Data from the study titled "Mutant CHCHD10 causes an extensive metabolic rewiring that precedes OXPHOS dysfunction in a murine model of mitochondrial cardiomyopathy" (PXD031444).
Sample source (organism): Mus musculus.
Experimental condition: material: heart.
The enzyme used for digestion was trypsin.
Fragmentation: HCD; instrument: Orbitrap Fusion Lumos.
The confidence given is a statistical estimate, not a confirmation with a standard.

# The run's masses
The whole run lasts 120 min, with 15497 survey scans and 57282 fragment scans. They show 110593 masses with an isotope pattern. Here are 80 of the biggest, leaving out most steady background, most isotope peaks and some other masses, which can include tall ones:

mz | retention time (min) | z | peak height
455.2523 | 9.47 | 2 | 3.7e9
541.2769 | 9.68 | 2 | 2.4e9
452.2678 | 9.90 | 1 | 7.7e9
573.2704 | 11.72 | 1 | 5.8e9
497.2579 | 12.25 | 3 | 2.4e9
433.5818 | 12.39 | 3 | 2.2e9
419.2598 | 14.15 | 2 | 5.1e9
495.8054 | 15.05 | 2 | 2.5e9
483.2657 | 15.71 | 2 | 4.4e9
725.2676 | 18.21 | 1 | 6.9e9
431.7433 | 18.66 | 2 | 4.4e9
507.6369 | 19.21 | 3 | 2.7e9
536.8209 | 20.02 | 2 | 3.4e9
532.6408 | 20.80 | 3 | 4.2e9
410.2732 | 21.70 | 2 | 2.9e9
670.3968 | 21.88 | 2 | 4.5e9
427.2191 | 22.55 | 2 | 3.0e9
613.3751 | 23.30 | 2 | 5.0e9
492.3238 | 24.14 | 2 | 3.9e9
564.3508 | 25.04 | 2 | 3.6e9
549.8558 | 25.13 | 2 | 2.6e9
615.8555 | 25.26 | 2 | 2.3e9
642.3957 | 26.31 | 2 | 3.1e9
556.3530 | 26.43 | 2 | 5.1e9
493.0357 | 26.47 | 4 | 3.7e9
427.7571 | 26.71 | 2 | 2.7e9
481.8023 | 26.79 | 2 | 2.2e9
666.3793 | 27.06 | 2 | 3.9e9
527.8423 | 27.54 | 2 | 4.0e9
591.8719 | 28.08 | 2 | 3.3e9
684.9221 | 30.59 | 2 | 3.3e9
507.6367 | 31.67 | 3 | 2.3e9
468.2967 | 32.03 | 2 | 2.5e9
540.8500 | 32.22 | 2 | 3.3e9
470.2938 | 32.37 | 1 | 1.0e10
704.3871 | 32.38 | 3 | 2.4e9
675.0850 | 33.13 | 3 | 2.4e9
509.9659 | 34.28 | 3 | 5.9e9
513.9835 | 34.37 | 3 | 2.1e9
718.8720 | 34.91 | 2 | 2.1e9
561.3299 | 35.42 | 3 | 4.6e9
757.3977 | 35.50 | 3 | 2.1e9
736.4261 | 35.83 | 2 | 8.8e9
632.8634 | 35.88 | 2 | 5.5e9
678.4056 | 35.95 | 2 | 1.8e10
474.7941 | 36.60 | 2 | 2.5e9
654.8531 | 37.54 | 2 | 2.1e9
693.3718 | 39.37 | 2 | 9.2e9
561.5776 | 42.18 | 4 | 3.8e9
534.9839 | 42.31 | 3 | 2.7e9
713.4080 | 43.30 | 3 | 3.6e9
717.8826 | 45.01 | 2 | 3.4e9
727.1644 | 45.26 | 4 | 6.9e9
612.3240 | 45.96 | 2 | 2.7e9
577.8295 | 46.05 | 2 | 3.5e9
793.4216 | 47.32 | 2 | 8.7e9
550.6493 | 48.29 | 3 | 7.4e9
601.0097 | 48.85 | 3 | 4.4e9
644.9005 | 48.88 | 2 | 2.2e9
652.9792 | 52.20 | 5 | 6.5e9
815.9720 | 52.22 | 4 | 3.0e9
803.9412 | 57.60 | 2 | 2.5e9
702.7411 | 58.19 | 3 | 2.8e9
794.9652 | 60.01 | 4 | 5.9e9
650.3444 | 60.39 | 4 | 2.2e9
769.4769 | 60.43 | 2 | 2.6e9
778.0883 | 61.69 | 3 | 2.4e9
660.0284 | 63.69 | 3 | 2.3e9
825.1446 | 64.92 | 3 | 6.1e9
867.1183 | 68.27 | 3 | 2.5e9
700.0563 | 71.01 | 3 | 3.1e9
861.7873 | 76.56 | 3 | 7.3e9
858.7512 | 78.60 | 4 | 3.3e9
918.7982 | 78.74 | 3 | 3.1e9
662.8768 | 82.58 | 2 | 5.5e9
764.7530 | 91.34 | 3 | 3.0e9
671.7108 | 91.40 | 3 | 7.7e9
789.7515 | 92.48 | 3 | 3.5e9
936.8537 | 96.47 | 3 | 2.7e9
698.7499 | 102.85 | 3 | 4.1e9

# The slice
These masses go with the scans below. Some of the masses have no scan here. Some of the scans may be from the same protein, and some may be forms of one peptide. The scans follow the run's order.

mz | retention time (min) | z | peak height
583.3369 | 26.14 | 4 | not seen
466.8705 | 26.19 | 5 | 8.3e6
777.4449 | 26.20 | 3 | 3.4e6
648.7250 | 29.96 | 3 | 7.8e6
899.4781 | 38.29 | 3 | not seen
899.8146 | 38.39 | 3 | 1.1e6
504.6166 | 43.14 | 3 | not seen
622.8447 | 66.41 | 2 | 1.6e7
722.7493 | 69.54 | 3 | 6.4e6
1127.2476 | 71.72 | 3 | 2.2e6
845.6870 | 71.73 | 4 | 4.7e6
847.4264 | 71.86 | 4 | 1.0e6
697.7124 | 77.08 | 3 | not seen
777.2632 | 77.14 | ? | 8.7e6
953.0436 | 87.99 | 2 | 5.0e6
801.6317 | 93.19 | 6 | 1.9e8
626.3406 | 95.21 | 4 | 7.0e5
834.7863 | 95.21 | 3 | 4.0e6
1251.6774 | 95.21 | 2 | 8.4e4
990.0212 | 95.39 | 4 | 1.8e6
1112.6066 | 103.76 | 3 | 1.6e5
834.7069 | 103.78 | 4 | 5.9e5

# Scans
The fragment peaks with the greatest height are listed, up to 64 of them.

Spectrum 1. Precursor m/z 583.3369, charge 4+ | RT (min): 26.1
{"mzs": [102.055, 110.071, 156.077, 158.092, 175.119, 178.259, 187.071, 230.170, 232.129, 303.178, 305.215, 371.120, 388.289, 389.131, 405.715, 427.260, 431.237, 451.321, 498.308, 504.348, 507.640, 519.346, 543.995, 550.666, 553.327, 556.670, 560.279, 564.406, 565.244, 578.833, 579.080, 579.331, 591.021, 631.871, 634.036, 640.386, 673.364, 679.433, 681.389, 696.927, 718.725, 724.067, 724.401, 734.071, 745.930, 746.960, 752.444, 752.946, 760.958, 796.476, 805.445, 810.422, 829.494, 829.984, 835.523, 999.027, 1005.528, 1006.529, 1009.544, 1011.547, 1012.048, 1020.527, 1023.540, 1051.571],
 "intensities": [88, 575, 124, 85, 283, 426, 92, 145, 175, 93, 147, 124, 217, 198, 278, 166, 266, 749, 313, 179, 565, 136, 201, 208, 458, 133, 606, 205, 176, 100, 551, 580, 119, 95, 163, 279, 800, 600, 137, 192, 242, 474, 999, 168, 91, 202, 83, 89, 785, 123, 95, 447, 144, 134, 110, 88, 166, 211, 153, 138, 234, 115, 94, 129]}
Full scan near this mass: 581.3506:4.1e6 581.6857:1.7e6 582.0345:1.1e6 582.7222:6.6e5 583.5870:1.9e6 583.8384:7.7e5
Call: (+304.21)-RK(+304.21)QEELQHLEQQR
Confidence: high, 99%
From: Plectin (Plec, Q9QXS1)
Assignments: 175.119 is y1, 303.178 is y2, 431.237 is y3, 560.279 is y4, 673.364 is y5, 810.422 is y6, 405.715 is y6(2+), 1051.571 is y8, 640.386 is b5(2+), 427.260 is b5(3+), 696.927 is b6(2+), 760.958 is b7(2+), 507.640 is b7(3+), 829.494 is b8(2+), 553.327 is b8(3+), 591.021 is b9(3+), 634.036 is b10(3+), 158.092 is y1-NH3, 631.871 is b5-NH3(2+), 752.444 is b7-NH3(2+), 578.833 is prec-H2O(4+), 579.080 is prec-NH3(4+), 102.055 is imm. E, 110.071 is imm. H, 305.215 is cleaved tag, 579.331 is prec-NH3(4+) M+1, 752.946 is b7-NH3(2+) M+1

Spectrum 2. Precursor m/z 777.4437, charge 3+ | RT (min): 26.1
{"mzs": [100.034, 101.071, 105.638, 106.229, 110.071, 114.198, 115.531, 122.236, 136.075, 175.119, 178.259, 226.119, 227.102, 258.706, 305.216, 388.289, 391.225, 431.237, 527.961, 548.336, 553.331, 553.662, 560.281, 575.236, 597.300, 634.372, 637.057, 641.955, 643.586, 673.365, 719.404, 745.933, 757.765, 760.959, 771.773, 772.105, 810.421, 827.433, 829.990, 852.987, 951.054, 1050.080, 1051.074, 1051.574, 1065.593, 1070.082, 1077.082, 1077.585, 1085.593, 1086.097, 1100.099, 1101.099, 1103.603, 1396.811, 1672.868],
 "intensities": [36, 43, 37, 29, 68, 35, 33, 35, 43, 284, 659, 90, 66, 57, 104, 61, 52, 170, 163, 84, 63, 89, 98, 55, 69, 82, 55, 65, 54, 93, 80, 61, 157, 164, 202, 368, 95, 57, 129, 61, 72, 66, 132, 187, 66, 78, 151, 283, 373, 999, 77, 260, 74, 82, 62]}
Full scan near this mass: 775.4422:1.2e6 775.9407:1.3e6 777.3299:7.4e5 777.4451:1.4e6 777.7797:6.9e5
Same neutral mass as scan 1, in a different charge state and at about the same time. Recurring here: scan 1's b7(2+), y1, y3, y4, y5, y6 and y8.
Call: (+304.21)-RK(+304.21)QEELQHLEQQR
Confidence: high, 99%
From: Plectin (Plec, Q9QXS1)
Assignments: 175.119 is y1, 431.237 is y3, 560.281 is y4, 673.365 is y5, 810.421 is y6, 1051.574 is y8, 760.959 is b7(2+), 771.773 is prec-NH3(3+), 101.071 is imm. Q, 110.071 is imm. H, 305.216 is cleaved tag, 772.105 is prec-NH3(3+) M+1

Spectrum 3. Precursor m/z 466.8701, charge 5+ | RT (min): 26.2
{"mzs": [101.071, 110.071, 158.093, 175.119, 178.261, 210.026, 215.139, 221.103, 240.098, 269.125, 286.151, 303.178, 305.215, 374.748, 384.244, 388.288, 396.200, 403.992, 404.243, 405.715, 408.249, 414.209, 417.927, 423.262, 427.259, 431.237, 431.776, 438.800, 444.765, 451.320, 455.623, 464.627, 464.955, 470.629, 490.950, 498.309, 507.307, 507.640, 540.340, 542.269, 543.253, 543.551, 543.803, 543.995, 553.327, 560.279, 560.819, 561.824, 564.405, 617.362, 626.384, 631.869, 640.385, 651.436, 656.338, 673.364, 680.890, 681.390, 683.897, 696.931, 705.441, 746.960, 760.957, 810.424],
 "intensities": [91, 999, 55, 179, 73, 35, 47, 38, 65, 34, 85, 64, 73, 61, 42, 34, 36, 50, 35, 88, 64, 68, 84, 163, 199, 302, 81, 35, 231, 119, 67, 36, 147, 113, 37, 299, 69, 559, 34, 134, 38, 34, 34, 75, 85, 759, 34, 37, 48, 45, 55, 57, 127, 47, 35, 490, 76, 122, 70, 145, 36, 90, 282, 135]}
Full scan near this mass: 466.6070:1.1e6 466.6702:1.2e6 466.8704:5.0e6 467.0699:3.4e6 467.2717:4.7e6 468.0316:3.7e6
The same neutral mass as scan 1, at another charge and at about the same time. Shared peaks include that scan's b8(3+), y1, y2, y3, y4, y5, y6 and y6(2+).
Call: (+304.21)-RK(+304.21)QEELQHLEQQR
Confidence: high, 99%
From: Plectin (Plec, Q9QXS1)
Assignments: 175.119 is y1, 303.178 is y2, 431.237 is y3, 560.279 is y4, 673.364 is y5, 810.424 is y6, 405.715 is y6(2+), 384.244 is b4(3+), 640.385 is b5(2+), 427.259 is b5(3+), 696.931 is b6(2+), 464.955 is b6(3+), 760.957 is b7(2+), 507.640 is b7(3+), 553.327 is b8(3+), 158.093 is y1-NH3, 286.151 is y2-NH3, 414.209 is y3-NH3, 542.269 is y4-H2O, 543.253 is y4-NH3, 656.338 is y5-NH3, 438.800 is b2-NH3(2+), 631.869 is b5-NH3(2+), 101.071 is imm. Q, 110.071 is imm. H, 305.215 is cleaved tag

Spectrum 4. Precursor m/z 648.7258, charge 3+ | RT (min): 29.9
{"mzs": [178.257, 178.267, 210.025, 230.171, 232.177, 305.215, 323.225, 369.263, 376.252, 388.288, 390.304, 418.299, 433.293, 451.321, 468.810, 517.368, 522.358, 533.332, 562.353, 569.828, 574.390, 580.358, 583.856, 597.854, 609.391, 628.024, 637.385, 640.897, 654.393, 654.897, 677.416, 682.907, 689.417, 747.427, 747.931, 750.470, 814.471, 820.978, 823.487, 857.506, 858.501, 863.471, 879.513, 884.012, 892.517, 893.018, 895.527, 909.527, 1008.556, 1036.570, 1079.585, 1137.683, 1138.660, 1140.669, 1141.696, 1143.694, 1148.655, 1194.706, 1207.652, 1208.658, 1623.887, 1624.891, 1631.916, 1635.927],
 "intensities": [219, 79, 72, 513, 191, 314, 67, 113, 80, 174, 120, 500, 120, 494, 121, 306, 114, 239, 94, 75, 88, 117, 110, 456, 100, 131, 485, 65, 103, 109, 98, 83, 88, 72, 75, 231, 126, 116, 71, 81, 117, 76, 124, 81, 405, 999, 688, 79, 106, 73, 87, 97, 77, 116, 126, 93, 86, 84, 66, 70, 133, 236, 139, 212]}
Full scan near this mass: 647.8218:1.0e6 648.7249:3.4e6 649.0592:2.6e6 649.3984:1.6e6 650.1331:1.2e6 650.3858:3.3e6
Call: (+304.21)-K(+304.21)QAEEIGEK(+304.21)
Confidence: high, 99%
From: Plectin (Plec, Q9QXS1)
Assignments: 451.321 is y1, 580.358 is y2, 637.385 is y3, 750.470 is y4, 879.513 is y5, 1008.556 is y6, 1079.585 is y7, 1207.652 is y8, 369.263 is b1(2+), 433.293 is b2(2+), 468.810 is b3(2+), 533.332 is b4(2+), 1194.706 is b5, 597.854 is b5(2+), 654.393 is b6(2+), 682.907 is b7(2+), 747.427 is b8(2+), 562.353 is y2-H2O, 305.215 is cleaved tag, 654.897 is b6(2+) M+1, 747.931 is b8(2+) M+1, 1208.658 is y8 M+1

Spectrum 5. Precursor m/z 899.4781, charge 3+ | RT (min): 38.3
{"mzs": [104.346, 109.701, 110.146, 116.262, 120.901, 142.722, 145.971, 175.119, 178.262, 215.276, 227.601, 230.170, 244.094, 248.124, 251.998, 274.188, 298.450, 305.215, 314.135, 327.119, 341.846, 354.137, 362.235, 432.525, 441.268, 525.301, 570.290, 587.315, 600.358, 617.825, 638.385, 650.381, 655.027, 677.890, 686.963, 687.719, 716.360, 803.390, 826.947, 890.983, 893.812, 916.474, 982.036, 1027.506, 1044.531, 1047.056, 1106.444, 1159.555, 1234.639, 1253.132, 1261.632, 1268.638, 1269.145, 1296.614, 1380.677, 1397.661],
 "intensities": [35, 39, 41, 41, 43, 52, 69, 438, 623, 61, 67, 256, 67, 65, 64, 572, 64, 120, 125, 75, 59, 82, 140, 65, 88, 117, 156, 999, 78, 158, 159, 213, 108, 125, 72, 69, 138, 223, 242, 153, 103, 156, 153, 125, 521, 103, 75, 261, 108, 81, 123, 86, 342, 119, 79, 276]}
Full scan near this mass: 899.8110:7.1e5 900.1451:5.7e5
Call: (+304.21)-GYLNK(+304.21)DTHDQLSEPSEVR
Confidence: high, 99%
From: Plectin (Plec, Q9QXS1)
Assignments: 175.119 is y1, 274.188 is y2, 587.315 is y5, 716.360 is y6, 803.390 is y7, 916.474 is y8, 1044.531 is y9, 1159.555 is y10, 1296.614 is y11, 1397.661 is y12, 362.235 is b1, 525.301 is b2, 638.385 is b3, 650.381 is b6(2+), 826.947 is b9(2+), 890.983 is b10(2+), 570.290 is y5-NH3, 1027.506 is y9-NH3, 982.036 is b12-H2O(2+), 1253.132 is b17-NH3(2+), 244.094 is DQ internal, 314.135 is SEP internal, 305.215 is cleaved tag

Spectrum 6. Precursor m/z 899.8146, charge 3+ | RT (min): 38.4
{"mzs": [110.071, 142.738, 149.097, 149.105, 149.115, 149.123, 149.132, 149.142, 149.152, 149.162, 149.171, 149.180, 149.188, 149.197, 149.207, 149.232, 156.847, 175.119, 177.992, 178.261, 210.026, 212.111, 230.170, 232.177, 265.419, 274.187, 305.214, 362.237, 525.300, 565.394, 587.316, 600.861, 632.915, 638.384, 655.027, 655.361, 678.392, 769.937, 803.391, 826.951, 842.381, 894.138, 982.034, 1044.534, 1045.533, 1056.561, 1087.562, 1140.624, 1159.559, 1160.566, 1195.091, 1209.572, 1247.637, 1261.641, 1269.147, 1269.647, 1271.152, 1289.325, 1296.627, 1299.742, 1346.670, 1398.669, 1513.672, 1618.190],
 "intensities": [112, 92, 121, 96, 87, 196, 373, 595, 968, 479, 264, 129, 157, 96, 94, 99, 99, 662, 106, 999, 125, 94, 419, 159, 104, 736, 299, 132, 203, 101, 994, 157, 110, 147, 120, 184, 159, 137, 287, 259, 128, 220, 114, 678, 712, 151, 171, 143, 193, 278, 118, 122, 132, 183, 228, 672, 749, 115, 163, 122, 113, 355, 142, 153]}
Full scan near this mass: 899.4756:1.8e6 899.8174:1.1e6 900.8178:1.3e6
Call: (+304.21)-GYLNK(+304.21)DTHDQLSEPSEVR picked at isotope +1
Confidence: high, 99%
From: Plectin (Plec, Q9QXS1)
Assignments: 175.119 is y1, 274.187 is y2, 587.316 is y5, 803.391 is y7, 1044.534 is y9, 1159.559 is y10, 1296.627 is y11, 362.237 is b1, 525.300 is b2, 638.384 is b3, 1299.742 is b6, 826.951 is b9(2+), 1261.641 is b17(2+), 982.034 is b12-H2O(2+), 110.071 is imm. H, 305.214 is cleaved tag, 1045.533 is y9 M+1, 1160.566 is y10 M+1

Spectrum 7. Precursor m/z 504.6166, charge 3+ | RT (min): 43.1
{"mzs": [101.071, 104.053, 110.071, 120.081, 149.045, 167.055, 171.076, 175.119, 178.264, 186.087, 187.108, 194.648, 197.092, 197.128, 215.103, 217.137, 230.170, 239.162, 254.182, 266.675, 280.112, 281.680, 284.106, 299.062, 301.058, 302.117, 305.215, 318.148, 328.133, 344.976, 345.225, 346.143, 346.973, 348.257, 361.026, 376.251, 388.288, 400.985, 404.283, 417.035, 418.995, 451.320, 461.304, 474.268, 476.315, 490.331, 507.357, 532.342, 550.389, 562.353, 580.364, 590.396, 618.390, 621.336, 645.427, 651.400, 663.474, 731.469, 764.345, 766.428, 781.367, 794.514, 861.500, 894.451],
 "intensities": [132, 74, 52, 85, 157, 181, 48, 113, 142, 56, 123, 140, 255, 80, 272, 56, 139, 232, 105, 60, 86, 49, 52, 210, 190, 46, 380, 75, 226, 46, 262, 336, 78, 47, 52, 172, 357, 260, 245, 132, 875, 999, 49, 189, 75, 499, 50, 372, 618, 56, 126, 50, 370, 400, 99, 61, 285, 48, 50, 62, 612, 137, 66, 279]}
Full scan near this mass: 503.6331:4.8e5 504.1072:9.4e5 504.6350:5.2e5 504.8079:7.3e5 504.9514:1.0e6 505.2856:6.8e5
Call: K(+304.21)GQLC(+57.02)FEGLR
Confidence: high, 98%
From: Plectin (Plec, Q9QXS1)
Assignments: 175.119 is y1, 345.225 is y3, 474.268 is y4, 621.336 is y5, 781.367 is y6, 894.451 is y7, 490.331 is b2, 618.390 is b3, 731.469 is b4, 764.345 is y6-NH3, 590.396 is a3, 101.071 is imm. Q, 120.081 is imm. F, 305.215 is cleaved tag

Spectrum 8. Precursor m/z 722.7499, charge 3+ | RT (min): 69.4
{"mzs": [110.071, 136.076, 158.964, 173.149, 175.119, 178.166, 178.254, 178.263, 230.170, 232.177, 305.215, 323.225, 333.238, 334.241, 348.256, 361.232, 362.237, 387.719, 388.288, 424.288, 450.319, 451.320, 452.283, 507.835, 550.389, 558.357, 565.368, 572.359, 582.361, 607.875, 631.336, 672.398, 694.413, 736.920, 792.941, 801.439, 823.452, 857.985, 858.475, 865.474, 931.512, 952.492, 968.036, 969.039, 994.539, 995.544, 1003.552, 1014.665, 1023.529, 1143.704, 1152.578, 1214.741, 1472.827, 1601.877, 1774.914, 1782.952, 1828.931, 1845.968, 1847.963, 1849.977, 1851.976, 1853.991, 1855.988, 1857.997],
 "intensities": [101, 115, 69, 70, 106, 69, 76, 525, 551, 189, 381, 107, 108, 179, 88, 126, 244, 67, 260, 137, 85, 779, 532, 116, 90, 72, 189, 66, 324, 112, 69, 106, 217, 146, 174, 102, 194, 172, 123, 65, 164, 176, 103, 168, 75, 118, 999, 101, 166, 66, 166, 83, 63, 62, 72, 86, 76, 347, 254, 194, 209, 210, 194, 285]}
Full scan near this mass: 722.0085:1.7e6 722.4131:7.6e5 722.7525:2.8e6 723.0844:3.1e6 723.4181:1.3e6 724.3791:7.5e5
Call: (+304.21)-FLEEEAEK(+304.21)MK(+304.21)
Confidence: high, 99%
From: Plectin (Plec, Q9QXS1)
Assignments: 451.320 is y1, 582.361 is y2, 1014.665 is y3, 507.835 is y3(2+), 1143.704 is y4, 572.359 is y4(2+), 1214.741 is y5, 607.875 is y5(2+), 672.398 is y6(2+), 1472.827 is y7, 736.920 is y7(2+), 1601.877 is y8, 801.439 is y8(2+), 857.985 is y9(2+), 452.283 is b1, 565.368 is b2, 694.413 is b3, 823.452 is b4, 952.492 is b5, 1023.529 is b6, 1152.578 is b7, 792.941 is b8(2+), 424.288 is a1, 995.544 is a6, 305.215 is cleaved tag

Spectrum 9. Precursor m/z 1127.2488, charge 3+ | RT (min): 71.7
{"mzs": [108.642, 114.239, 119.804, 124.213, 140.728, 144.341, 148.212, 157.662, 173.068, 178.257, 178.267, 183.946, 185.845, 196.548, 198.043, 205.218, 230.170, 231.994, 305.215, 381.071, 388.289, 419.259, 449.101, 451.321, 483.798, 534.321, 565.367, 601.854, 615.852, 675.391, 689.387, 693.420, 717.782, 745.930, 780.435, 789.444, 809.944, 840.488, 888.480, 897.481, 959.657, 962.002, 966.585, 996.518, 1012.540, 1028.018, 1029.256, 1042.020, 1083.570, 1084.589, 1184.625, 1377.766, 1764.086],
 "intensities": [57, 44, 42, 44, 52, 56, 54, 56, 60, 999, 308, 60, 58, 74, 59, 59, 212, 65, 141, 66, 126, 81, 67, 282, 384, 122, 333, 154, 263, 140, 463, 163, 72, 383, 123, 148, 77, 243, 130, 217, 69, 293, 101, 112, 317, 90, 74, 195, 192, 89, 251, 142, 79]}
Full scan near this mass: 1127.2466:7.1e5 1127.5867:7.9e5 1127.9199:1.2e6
Call: (+304.21)-NK(+304.21)DTYFLSSEEC(+57.02)ITAGDFQNK(+304.21)
Confidence: high, 99%
From: Nuclear protein localization protein 4 homolog (Nploc4, P60670)
Assignments: 451.321 is y1, 565.367 is y2, 693.420 is y3, 840.488 is y4, 1012.540 is y6, 1083.570 is y7, 1184.625 is y8, 419.259 is b1, 966.585 is b3, 483.798 is b3(2+), 534.321 is b4(2+), 615.852 is b5(2+), 1377.766 is b6, 689.387 is b6(2+), 745.930 is b7(2+), 789.444 is b8(2+), 897.481 is b10(2+), 962.002 is b11(2+), 1042.020 is b12(2+), 780.435 is b8-H2O(2+), 888.480 is b10-H2O(2+), 305.215 is cleaved tag

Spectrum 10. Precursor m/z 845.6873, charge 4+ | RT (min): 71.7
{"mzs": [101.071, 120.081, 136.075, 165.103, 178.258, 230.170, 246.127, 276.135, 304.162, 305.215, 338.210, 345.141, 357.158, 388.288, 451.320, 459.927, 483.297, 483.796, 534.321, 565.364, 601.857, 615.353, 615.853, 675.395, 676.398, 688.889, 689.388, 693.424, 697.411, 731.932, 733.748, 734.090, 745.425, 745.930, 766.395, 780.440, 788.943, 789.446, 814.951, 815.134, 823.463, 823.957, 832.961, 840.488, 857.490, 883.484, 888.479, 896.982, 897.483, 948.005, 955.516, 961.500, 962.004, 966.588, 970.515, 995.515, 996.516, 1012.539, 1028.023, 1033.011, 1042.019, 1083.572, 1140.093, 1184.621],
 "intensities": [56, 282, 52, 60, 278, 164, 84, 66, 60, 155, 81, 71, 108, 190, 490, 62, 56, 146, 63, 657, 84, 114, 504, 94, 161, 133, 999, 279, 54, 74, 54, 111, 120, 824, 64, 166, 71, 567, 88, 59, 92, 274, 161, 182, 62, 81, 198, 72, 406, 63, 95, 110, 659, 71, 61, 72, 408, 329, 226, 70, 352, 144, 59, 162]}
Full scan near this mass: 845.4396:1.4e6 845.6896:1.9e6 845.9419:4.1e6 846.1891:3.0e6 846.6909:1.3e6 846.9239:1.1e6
Same neutral mass as scan 9, at another charge and at about the same time. Recurring here: scan 9's b12(2+), y1, y2, y3, y4, y6, y7 and y8.
Call: (+304.21)-NK(+304.21)DTYFLSSEEC(+57.02)ITAGDFQNK(+304.21)
Confidence: high, 98%
From: Nuclear protein localization protein 4 homolog (Nploc4, P60670)
Assignments: 451.320 is y1, 565.364 is y2, 693.424 is y3, 840.488 is y4, 955.516 is y5, 1012.539 is y6, 1083.572 is y7, 1184.621 is y8, 966.588 is b3, 483.796 is b3(2+), 534.321 is b4(2+), 615.853 is b5(2+), 689.388 is b6(2+), 745.930 is b7(2+), 789.446 is b8(2+), 832.961 is b9(2+), 897.483 is b10(2+), 962.004 is b11(2+), 1042.019 is b12(2+), 676.398 is y3-NH3, 823.463 is y4-NH3, 995.515 is y6-NH3, 780.440 is b8-H2O(2+), 823.957 is b9-H2O(2+), 888.479 is b10-H2O(2+), 1033.011 is b12-H2O(2+), 276.135 is FQ internal, 345.141 is TAGD internal, 101.071 is imm. Q, 120.081 is imm. F, 136.075 is imm. Y, 305.215 is cleaved tag

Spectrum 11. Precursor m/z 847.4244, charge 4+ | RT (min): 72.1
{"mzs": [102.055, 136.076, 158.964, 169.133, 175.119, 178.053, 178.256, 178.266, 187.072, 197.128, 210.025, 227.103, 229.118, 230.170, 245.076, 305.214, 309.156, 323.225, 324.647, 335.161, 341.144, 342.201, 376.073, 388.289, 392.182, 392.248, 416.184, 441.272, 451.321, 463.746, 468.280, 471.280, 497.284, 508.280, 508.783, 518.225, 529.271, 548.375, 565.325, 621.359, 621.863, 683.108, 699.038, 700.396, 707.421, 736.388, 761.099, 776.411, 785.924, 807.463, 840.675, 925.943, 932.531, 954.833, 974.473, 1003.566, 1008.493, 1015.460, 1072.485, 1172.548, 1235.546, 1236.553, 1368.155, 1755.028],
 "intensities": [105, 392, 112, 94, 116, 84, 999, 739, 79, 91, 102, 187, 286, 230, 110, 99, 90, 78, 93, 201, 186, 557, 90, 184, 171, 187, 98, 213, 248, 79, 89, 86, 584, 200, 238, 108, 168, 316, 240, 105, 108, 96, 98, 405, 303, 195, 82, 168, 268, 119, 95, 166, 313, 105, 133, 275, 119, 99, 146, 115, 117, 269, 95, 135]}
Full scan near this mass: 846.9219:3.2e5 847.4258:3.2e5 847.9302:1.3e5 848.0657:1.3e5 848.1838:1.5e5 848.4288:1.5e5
Call: none found

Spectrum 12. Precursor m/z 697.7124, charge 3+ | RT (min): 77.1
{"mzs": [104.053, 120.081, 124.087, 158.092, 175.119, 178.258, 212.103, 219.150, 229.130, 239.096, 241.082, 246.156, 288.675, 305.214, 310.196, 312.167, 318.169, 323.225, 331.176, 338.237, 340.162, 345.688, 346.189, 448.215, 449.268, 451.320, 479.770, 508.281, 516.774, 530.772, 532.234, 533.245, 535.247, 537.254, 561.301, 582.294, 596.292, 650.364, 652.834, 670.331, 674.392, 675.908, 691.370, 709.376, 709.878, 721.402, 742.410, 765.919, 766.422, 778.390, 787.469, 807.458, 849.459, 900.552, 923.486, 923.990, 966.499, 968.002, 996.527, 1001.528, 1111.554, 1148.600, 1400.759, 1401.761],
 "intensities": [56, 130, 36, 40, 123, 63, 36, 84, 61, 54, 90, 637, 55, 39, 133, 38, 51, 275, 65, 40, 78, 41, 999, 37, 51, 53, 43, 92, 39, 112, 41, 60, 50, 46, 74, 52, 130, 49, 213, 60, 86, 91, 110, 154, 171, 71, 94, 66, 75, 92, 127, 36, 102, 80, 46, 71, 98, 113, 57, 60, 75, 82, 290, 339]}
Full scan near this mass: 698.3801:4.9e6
Call: (+304.21)-RDDPSGQMLLLLSDAR
Confidence: high, 99%
From: Plectin (Plec, Q9QXS1)
Assignments: 175.119 is y1, 246.156 is y2, 448.215 is y4, 561.301 is y5, 787.469 is y7, 900.552 is y8, 1400.759 is y13, 288.675 is b2(2+), 691.370 is b3, 346.189 is b3(2+), 530.772 is b7(2+), 596.292 is b8(2+), 652.834 is b9(2+), 709.376 is b10(2+), 765.919 is b11(2+), 923.486 is b14(2+), 158.092 is y1-NH3, 229.130 is y2-NH3, 104.053 is imm. M, 305.214 is cleaved tag, 709.878 is b10(2+) M+1, 766.422 is b11(2+) M+1, 923.990 is b14(2+) M+1, 1401.761 is y13 M+1

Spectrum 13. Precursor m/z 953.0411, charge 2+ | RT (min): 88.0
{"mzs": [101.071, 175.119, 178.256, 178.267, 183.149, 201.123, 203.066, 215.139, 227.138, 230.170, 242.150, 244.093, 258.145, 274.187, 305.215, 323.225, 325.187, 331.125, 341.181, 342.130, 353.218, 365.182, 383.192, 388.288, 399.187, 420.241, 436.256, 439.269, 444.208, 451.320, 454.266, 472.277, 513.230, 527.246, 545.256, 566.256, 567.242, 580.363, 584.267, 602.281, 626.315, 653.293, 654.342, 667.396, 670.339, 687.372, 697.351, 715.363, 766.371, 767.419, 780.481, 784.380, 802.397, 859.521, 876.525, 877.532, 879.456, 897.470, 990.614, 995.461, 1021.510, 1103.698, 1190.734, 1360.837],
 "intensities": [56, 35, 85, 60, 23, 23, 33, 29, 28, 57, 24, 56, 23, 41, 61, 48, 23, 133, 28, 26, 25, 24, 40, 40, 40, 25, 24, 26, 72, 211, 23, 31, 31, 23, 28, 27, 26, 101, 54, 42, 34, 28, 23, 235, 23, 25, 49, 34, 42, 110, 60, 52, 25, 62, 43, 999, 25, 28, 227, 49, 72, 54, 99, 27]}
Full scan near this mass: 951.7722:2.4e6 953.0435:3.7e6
Call: SDQLTGLSLLPLSEK(+304.21)
Confidence: fairly high, 90%
From: Plectin (Plec, Q9QXS1)
Assignments: 451.320 is y1, 580.363 is y2, 667.396 is y3, 780.481 is y4, 877.532 is y5, 990.614 is y6, 1103.698 is y7, 1190.734 is y8, 1360.837 is y10, 203.066 is b2, 331.125 is b3, 444.208 is b4, 545.256 is b5, 602.281 is b6, 715.363 is b7, 802.397 is b8, 859.521 is y5-H2O, 527.246 is b5-H2O, 584.267 is b6-H2O, 697.351 is b7-H2O, 784.380 is b8-H2O, 897.470 is b9-H2O, 687.372 is a7, 201.123 is LS internal, 215.139 is LT internal, 242.150 is QL internal, 244.093 is DQ internal, 258.145 is GLS internal, 101.071 is imm. Q, 305.215 is cleaved tag

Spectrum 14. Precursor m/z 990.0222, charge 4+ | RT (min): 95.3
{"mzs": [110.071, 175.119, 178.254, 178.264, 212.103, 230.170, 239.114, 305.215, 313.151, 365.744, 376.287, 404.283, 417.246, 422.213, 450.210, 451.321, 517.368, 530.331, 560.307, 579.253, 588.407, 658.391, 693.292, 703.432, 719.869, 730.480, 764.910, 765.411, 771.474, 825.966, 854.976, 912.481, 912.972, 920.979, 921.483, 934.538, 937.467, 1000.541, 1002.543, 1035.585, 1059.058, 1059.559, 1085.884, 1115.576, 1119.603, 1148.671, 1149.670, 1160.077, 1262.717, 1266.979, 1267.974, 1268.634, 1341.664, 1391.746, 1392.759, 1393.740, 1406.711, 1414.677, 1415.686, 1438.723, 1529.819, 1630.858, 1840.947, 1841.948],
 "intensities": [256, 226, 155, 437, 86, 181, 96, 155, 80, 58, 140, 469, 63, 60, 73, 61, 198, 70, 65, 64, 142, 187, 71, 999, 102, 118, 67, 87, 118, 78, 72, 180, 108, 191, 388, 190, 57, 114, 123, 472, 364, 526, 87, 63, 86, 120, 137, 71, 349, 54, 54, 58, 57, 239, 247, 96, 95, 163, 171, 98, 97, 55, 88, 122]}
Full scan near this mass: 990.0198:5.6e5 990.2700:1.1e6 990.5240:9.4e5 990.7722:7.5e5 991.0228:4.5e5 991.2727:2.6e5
Call: (+304.21)-VLADPSDDTK(+304.21)GFFDPNTHENLTYLQLLER
Confidence: high, 99%
From: Plectin (Plec, Q9QXS1)
Assignments: 175.119 is y1, 417.246 is y3, 530.331 is y4, 658.391 is y5, 771.474 is y6, 934.538 is y7, 1035.585 is y8, 1148.671 is y9, 1262.717 is y10, 1391.746 is y11, 764.910 is y12(2+), 1840.947 is y15, 920.979 is y15(2+), 404.283 is b1, 517.368 is b2, 588.407 is b3, 703.432 is b4, 1002.543 is b7, 825.966 is b10(2+), 1059.058 is b14(2+), 376.287 is a1, 212.103 is PN internal, 239.114 is TH internal, 313.151 is PNT internal, 450.210 is PNTH internal, 579.253 is PNTHE internal, 693.292 is PNTHEN internal, 110.071 is imm. H, 305.215 is cleaved tag, 765.411 is y12(2+) M+1, 921.483 is y15(2+) M+1, 1059.559 is b14(2+) M+1, 1149.670 is y9 M+1, 1392.759 is y11 M+1, 1841.948 is y15 M+1

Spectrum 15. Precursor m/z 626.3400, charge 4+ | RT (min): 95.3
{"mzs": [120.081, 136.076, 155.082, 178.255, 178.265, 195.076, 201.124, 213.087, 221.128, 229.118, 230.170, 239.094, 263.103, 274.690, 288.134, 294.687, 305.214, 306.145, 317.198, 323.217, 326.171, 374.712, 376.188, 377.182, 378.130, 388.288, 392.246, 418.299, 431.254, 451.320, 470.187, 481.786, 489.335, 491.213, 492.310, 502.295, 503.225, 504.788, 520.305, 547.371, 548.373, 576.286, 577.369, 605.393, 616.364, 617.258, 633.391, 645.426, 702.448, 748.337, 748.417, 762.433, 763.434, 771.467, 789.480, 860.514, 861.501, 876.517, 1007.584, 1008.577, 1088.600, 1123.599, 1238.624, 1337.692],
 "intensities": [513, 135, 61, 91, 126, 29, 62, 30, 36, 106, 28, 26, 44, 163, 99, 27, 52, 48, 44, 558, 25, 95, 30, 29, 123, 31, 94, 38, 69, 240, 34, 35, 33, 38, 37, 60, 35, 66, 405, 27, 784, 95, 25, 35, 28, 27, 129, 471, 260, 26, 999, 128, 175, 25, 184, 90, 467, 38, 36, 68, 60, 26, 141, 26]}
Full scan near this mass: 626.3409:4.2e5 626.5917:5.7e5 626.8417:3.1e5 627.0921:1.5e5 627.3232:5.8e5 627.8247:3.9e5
Call: (+304.21)-SQLDLFDDVGTFASGPPK(+304.21)
Confidence: high, 99%
From: ADP-ribosylation factor GTPase-activating protein 2 (Arfgap2, Q99K28)
Assignments: 451.320 is y1, 548.373 is y2, 274.690 is y2(2+), 645.426 is y3, 323.217 is y3(2+), 702.448 is y4, 789.480 is y5, 860.514 is y6, 1007.584 is y7, 392.246 is b1, 520.305 is b2, 633.391 is b3, 748.417 is b4, 861.501 is b5, 1008.577 is b6, 1123.599 is b7, 1238.624 is b8, 1337.692 is b9, 771.467 is y5-H2O, 502.295 is b2-H2O, 616.364 is b3-NH3, 492.310 is a2, 605.393 is a3, 155.082 is GP internal, 201.124 is LD-CO internal, 229.118 is LD internal, 263.103 is FD internal, 288.134 is GTF-H2O internal, 306.145 is GTF internal, 376.188 is DLF internal, 377.182 is GTFA internal, 378.130 is FDD internal, 491.213 is DLFD internal, 120.081 is imm. F, 305.214 is cleaved tag

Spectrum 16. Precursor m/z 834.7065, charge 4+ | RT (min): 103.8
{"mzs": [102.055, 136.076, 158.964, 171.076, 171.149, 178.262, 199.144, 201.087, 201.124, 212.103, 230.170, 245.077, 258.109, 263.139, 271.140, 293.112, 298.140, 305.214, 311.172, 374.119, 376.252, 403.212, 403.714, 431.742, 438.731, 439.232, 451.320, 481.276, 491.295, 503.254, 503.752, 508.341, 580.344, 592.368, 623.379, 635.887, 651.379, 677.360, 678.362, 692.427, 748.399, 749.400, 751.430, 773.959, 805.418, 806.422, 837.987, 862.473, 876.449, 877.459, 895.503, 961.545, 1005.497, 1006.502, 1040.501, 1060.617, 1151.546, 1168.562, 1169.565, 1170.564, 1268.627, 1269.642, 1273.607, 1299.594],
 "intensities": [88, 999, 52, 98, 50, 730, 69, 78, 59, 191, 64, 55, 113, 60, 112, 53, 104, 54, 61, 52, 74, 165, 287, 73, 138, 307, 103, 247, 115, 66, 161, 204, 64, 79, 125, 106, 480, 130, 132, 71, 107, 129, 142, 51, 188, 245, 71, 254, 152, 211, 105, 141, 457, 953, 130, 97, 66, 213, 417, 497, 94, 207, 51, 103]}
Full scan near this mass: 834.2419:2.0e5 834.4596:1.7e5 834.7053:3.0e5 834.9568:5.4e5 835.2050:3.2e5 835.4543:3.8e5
Call: (+304.21)-AFGAPNVVEDEIDQYLSK(+304.21)QDGK(+304.21)
Confidence: high, 99%
From: Nuclear protein localization protein 4 homolog (Nploc4, P60670)
Assignments: 451.320 is y1, 508.341 is y2, 751.430 is y4, 592.368 is y5(2+), 635.887 is y6(2+), 692.427 is y7(2+), 773.959 is y8(2+), 837.987 is y9(2+), 895.503 is y10(2+), 376.252 is b1, 580.344 is b3, 651.379 is b4, 862.473 is b6, 961.545 is b7, 1060.617 is b8, 311.172 is PNV internal, 374.119 is EDE internal, 102.055 is imm. E, 136.076 is imm. Y, 305.214 is cleaved tag

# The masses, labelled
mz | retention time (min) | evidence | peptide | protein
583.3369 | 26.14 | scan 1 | (+304.21)-RK(+304.21)QEELQHLEQQR | Plec
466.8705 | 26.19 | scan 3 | (+304.21)-RK(+304.21)QEELQHLEQQR | Plec
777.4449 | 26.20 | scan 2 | (+304.21)-RK(+304.21)QEELQHLEQQR | Plec
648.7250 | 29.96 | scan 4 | (+304.21)-K(+304.21)QAEEIGEK(+304.21) | Plec
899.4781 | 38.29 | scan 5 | (+304.21)-GYLNK(+304.21)DTHDQLSEPSEVR | Plec
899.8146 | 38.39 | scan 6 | (+304.21)-GYLNK(+304.21)DTHDQLSEPSEVR picked at isotope +1 | Plec
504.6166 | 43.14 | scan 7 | K(+304.21)GQLC(+57.02)FEGLR | Plec
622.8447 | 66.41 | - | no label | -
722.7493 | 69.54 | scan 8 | (+304.21)-FLEEEAEK(+304.21)MK(+304.21) | Plec
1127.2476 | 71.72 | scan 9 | (+304.21)-NK(+304.21)DTYFLSSEEC(+57.02)ITAGDFQNK(+304.21) | Nploc4
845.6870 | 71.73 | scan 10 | (+304.21)-NK(+304.21)DTYFLSSEEC(+57.02)ITAGDFQNK(+304.21) | Nploc4
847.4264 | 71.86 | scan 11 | no label | -
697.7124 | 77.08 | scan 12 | (+304.21)-RDDPSGQMLLLLSDAR | Plec
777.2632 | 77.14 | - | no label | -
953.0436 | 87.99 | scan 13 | SDQLTGLSLLPLSEK(+304.21) | Plec
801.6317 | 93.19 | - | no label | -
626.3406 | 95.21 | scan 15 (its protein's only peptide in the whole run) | (+304.21)-SQLDLFDDVGTFASGPPK(+304.21) | Arfgap2 (rests on one peptide)
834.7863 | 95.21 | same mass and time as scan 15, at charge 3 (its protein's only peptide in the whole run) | (+304.21)-SQLDLFDDVGTFASGPPK(+304.21) | Arfgap2 (rests on one peptide)
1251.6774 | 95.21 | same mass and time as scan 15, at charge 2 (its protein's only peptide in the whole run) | (+304.21)-SQLDLFDDVGTFASGPPK(+304.21) | Arfgap2 (rests on one peptide)
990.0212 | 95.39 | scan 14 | (+304.21)-VLADPSDDTK(+304.21)GFFDPNTHENLTYLQLLER | Plec
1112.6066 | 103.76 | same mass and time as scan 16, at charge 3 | (+304.21)-AFGAPNVVEDEIDQYLSK(+304.21)QDGK(+304.21) | Nploc4
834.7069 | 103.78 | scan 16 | (+304.21)-AFGAPNVVEDEIDQYLSK(+304.21)QDGK(+304.21) | Nploc4

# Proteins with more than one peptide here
- Scans 1, 2, 3, 4, 5, 6, 7, 8, 12, 13 and 14: 8 peptides of Plectin (Plec, Q9QXS1). These scans cover residues 2410-2419, 2553-2561, 2713-2725, 3113-3122, 3345-3359, 3645-3673, 3971-3988 and 4010-4025 of its 4691 residues.
- Scans 9, 10 and 16: 2 peptides of Nuclear protein localization protein 4 homolog (Nploc4, P60670). These scans cover residues 99-120 and 330-350 of its 608 residues.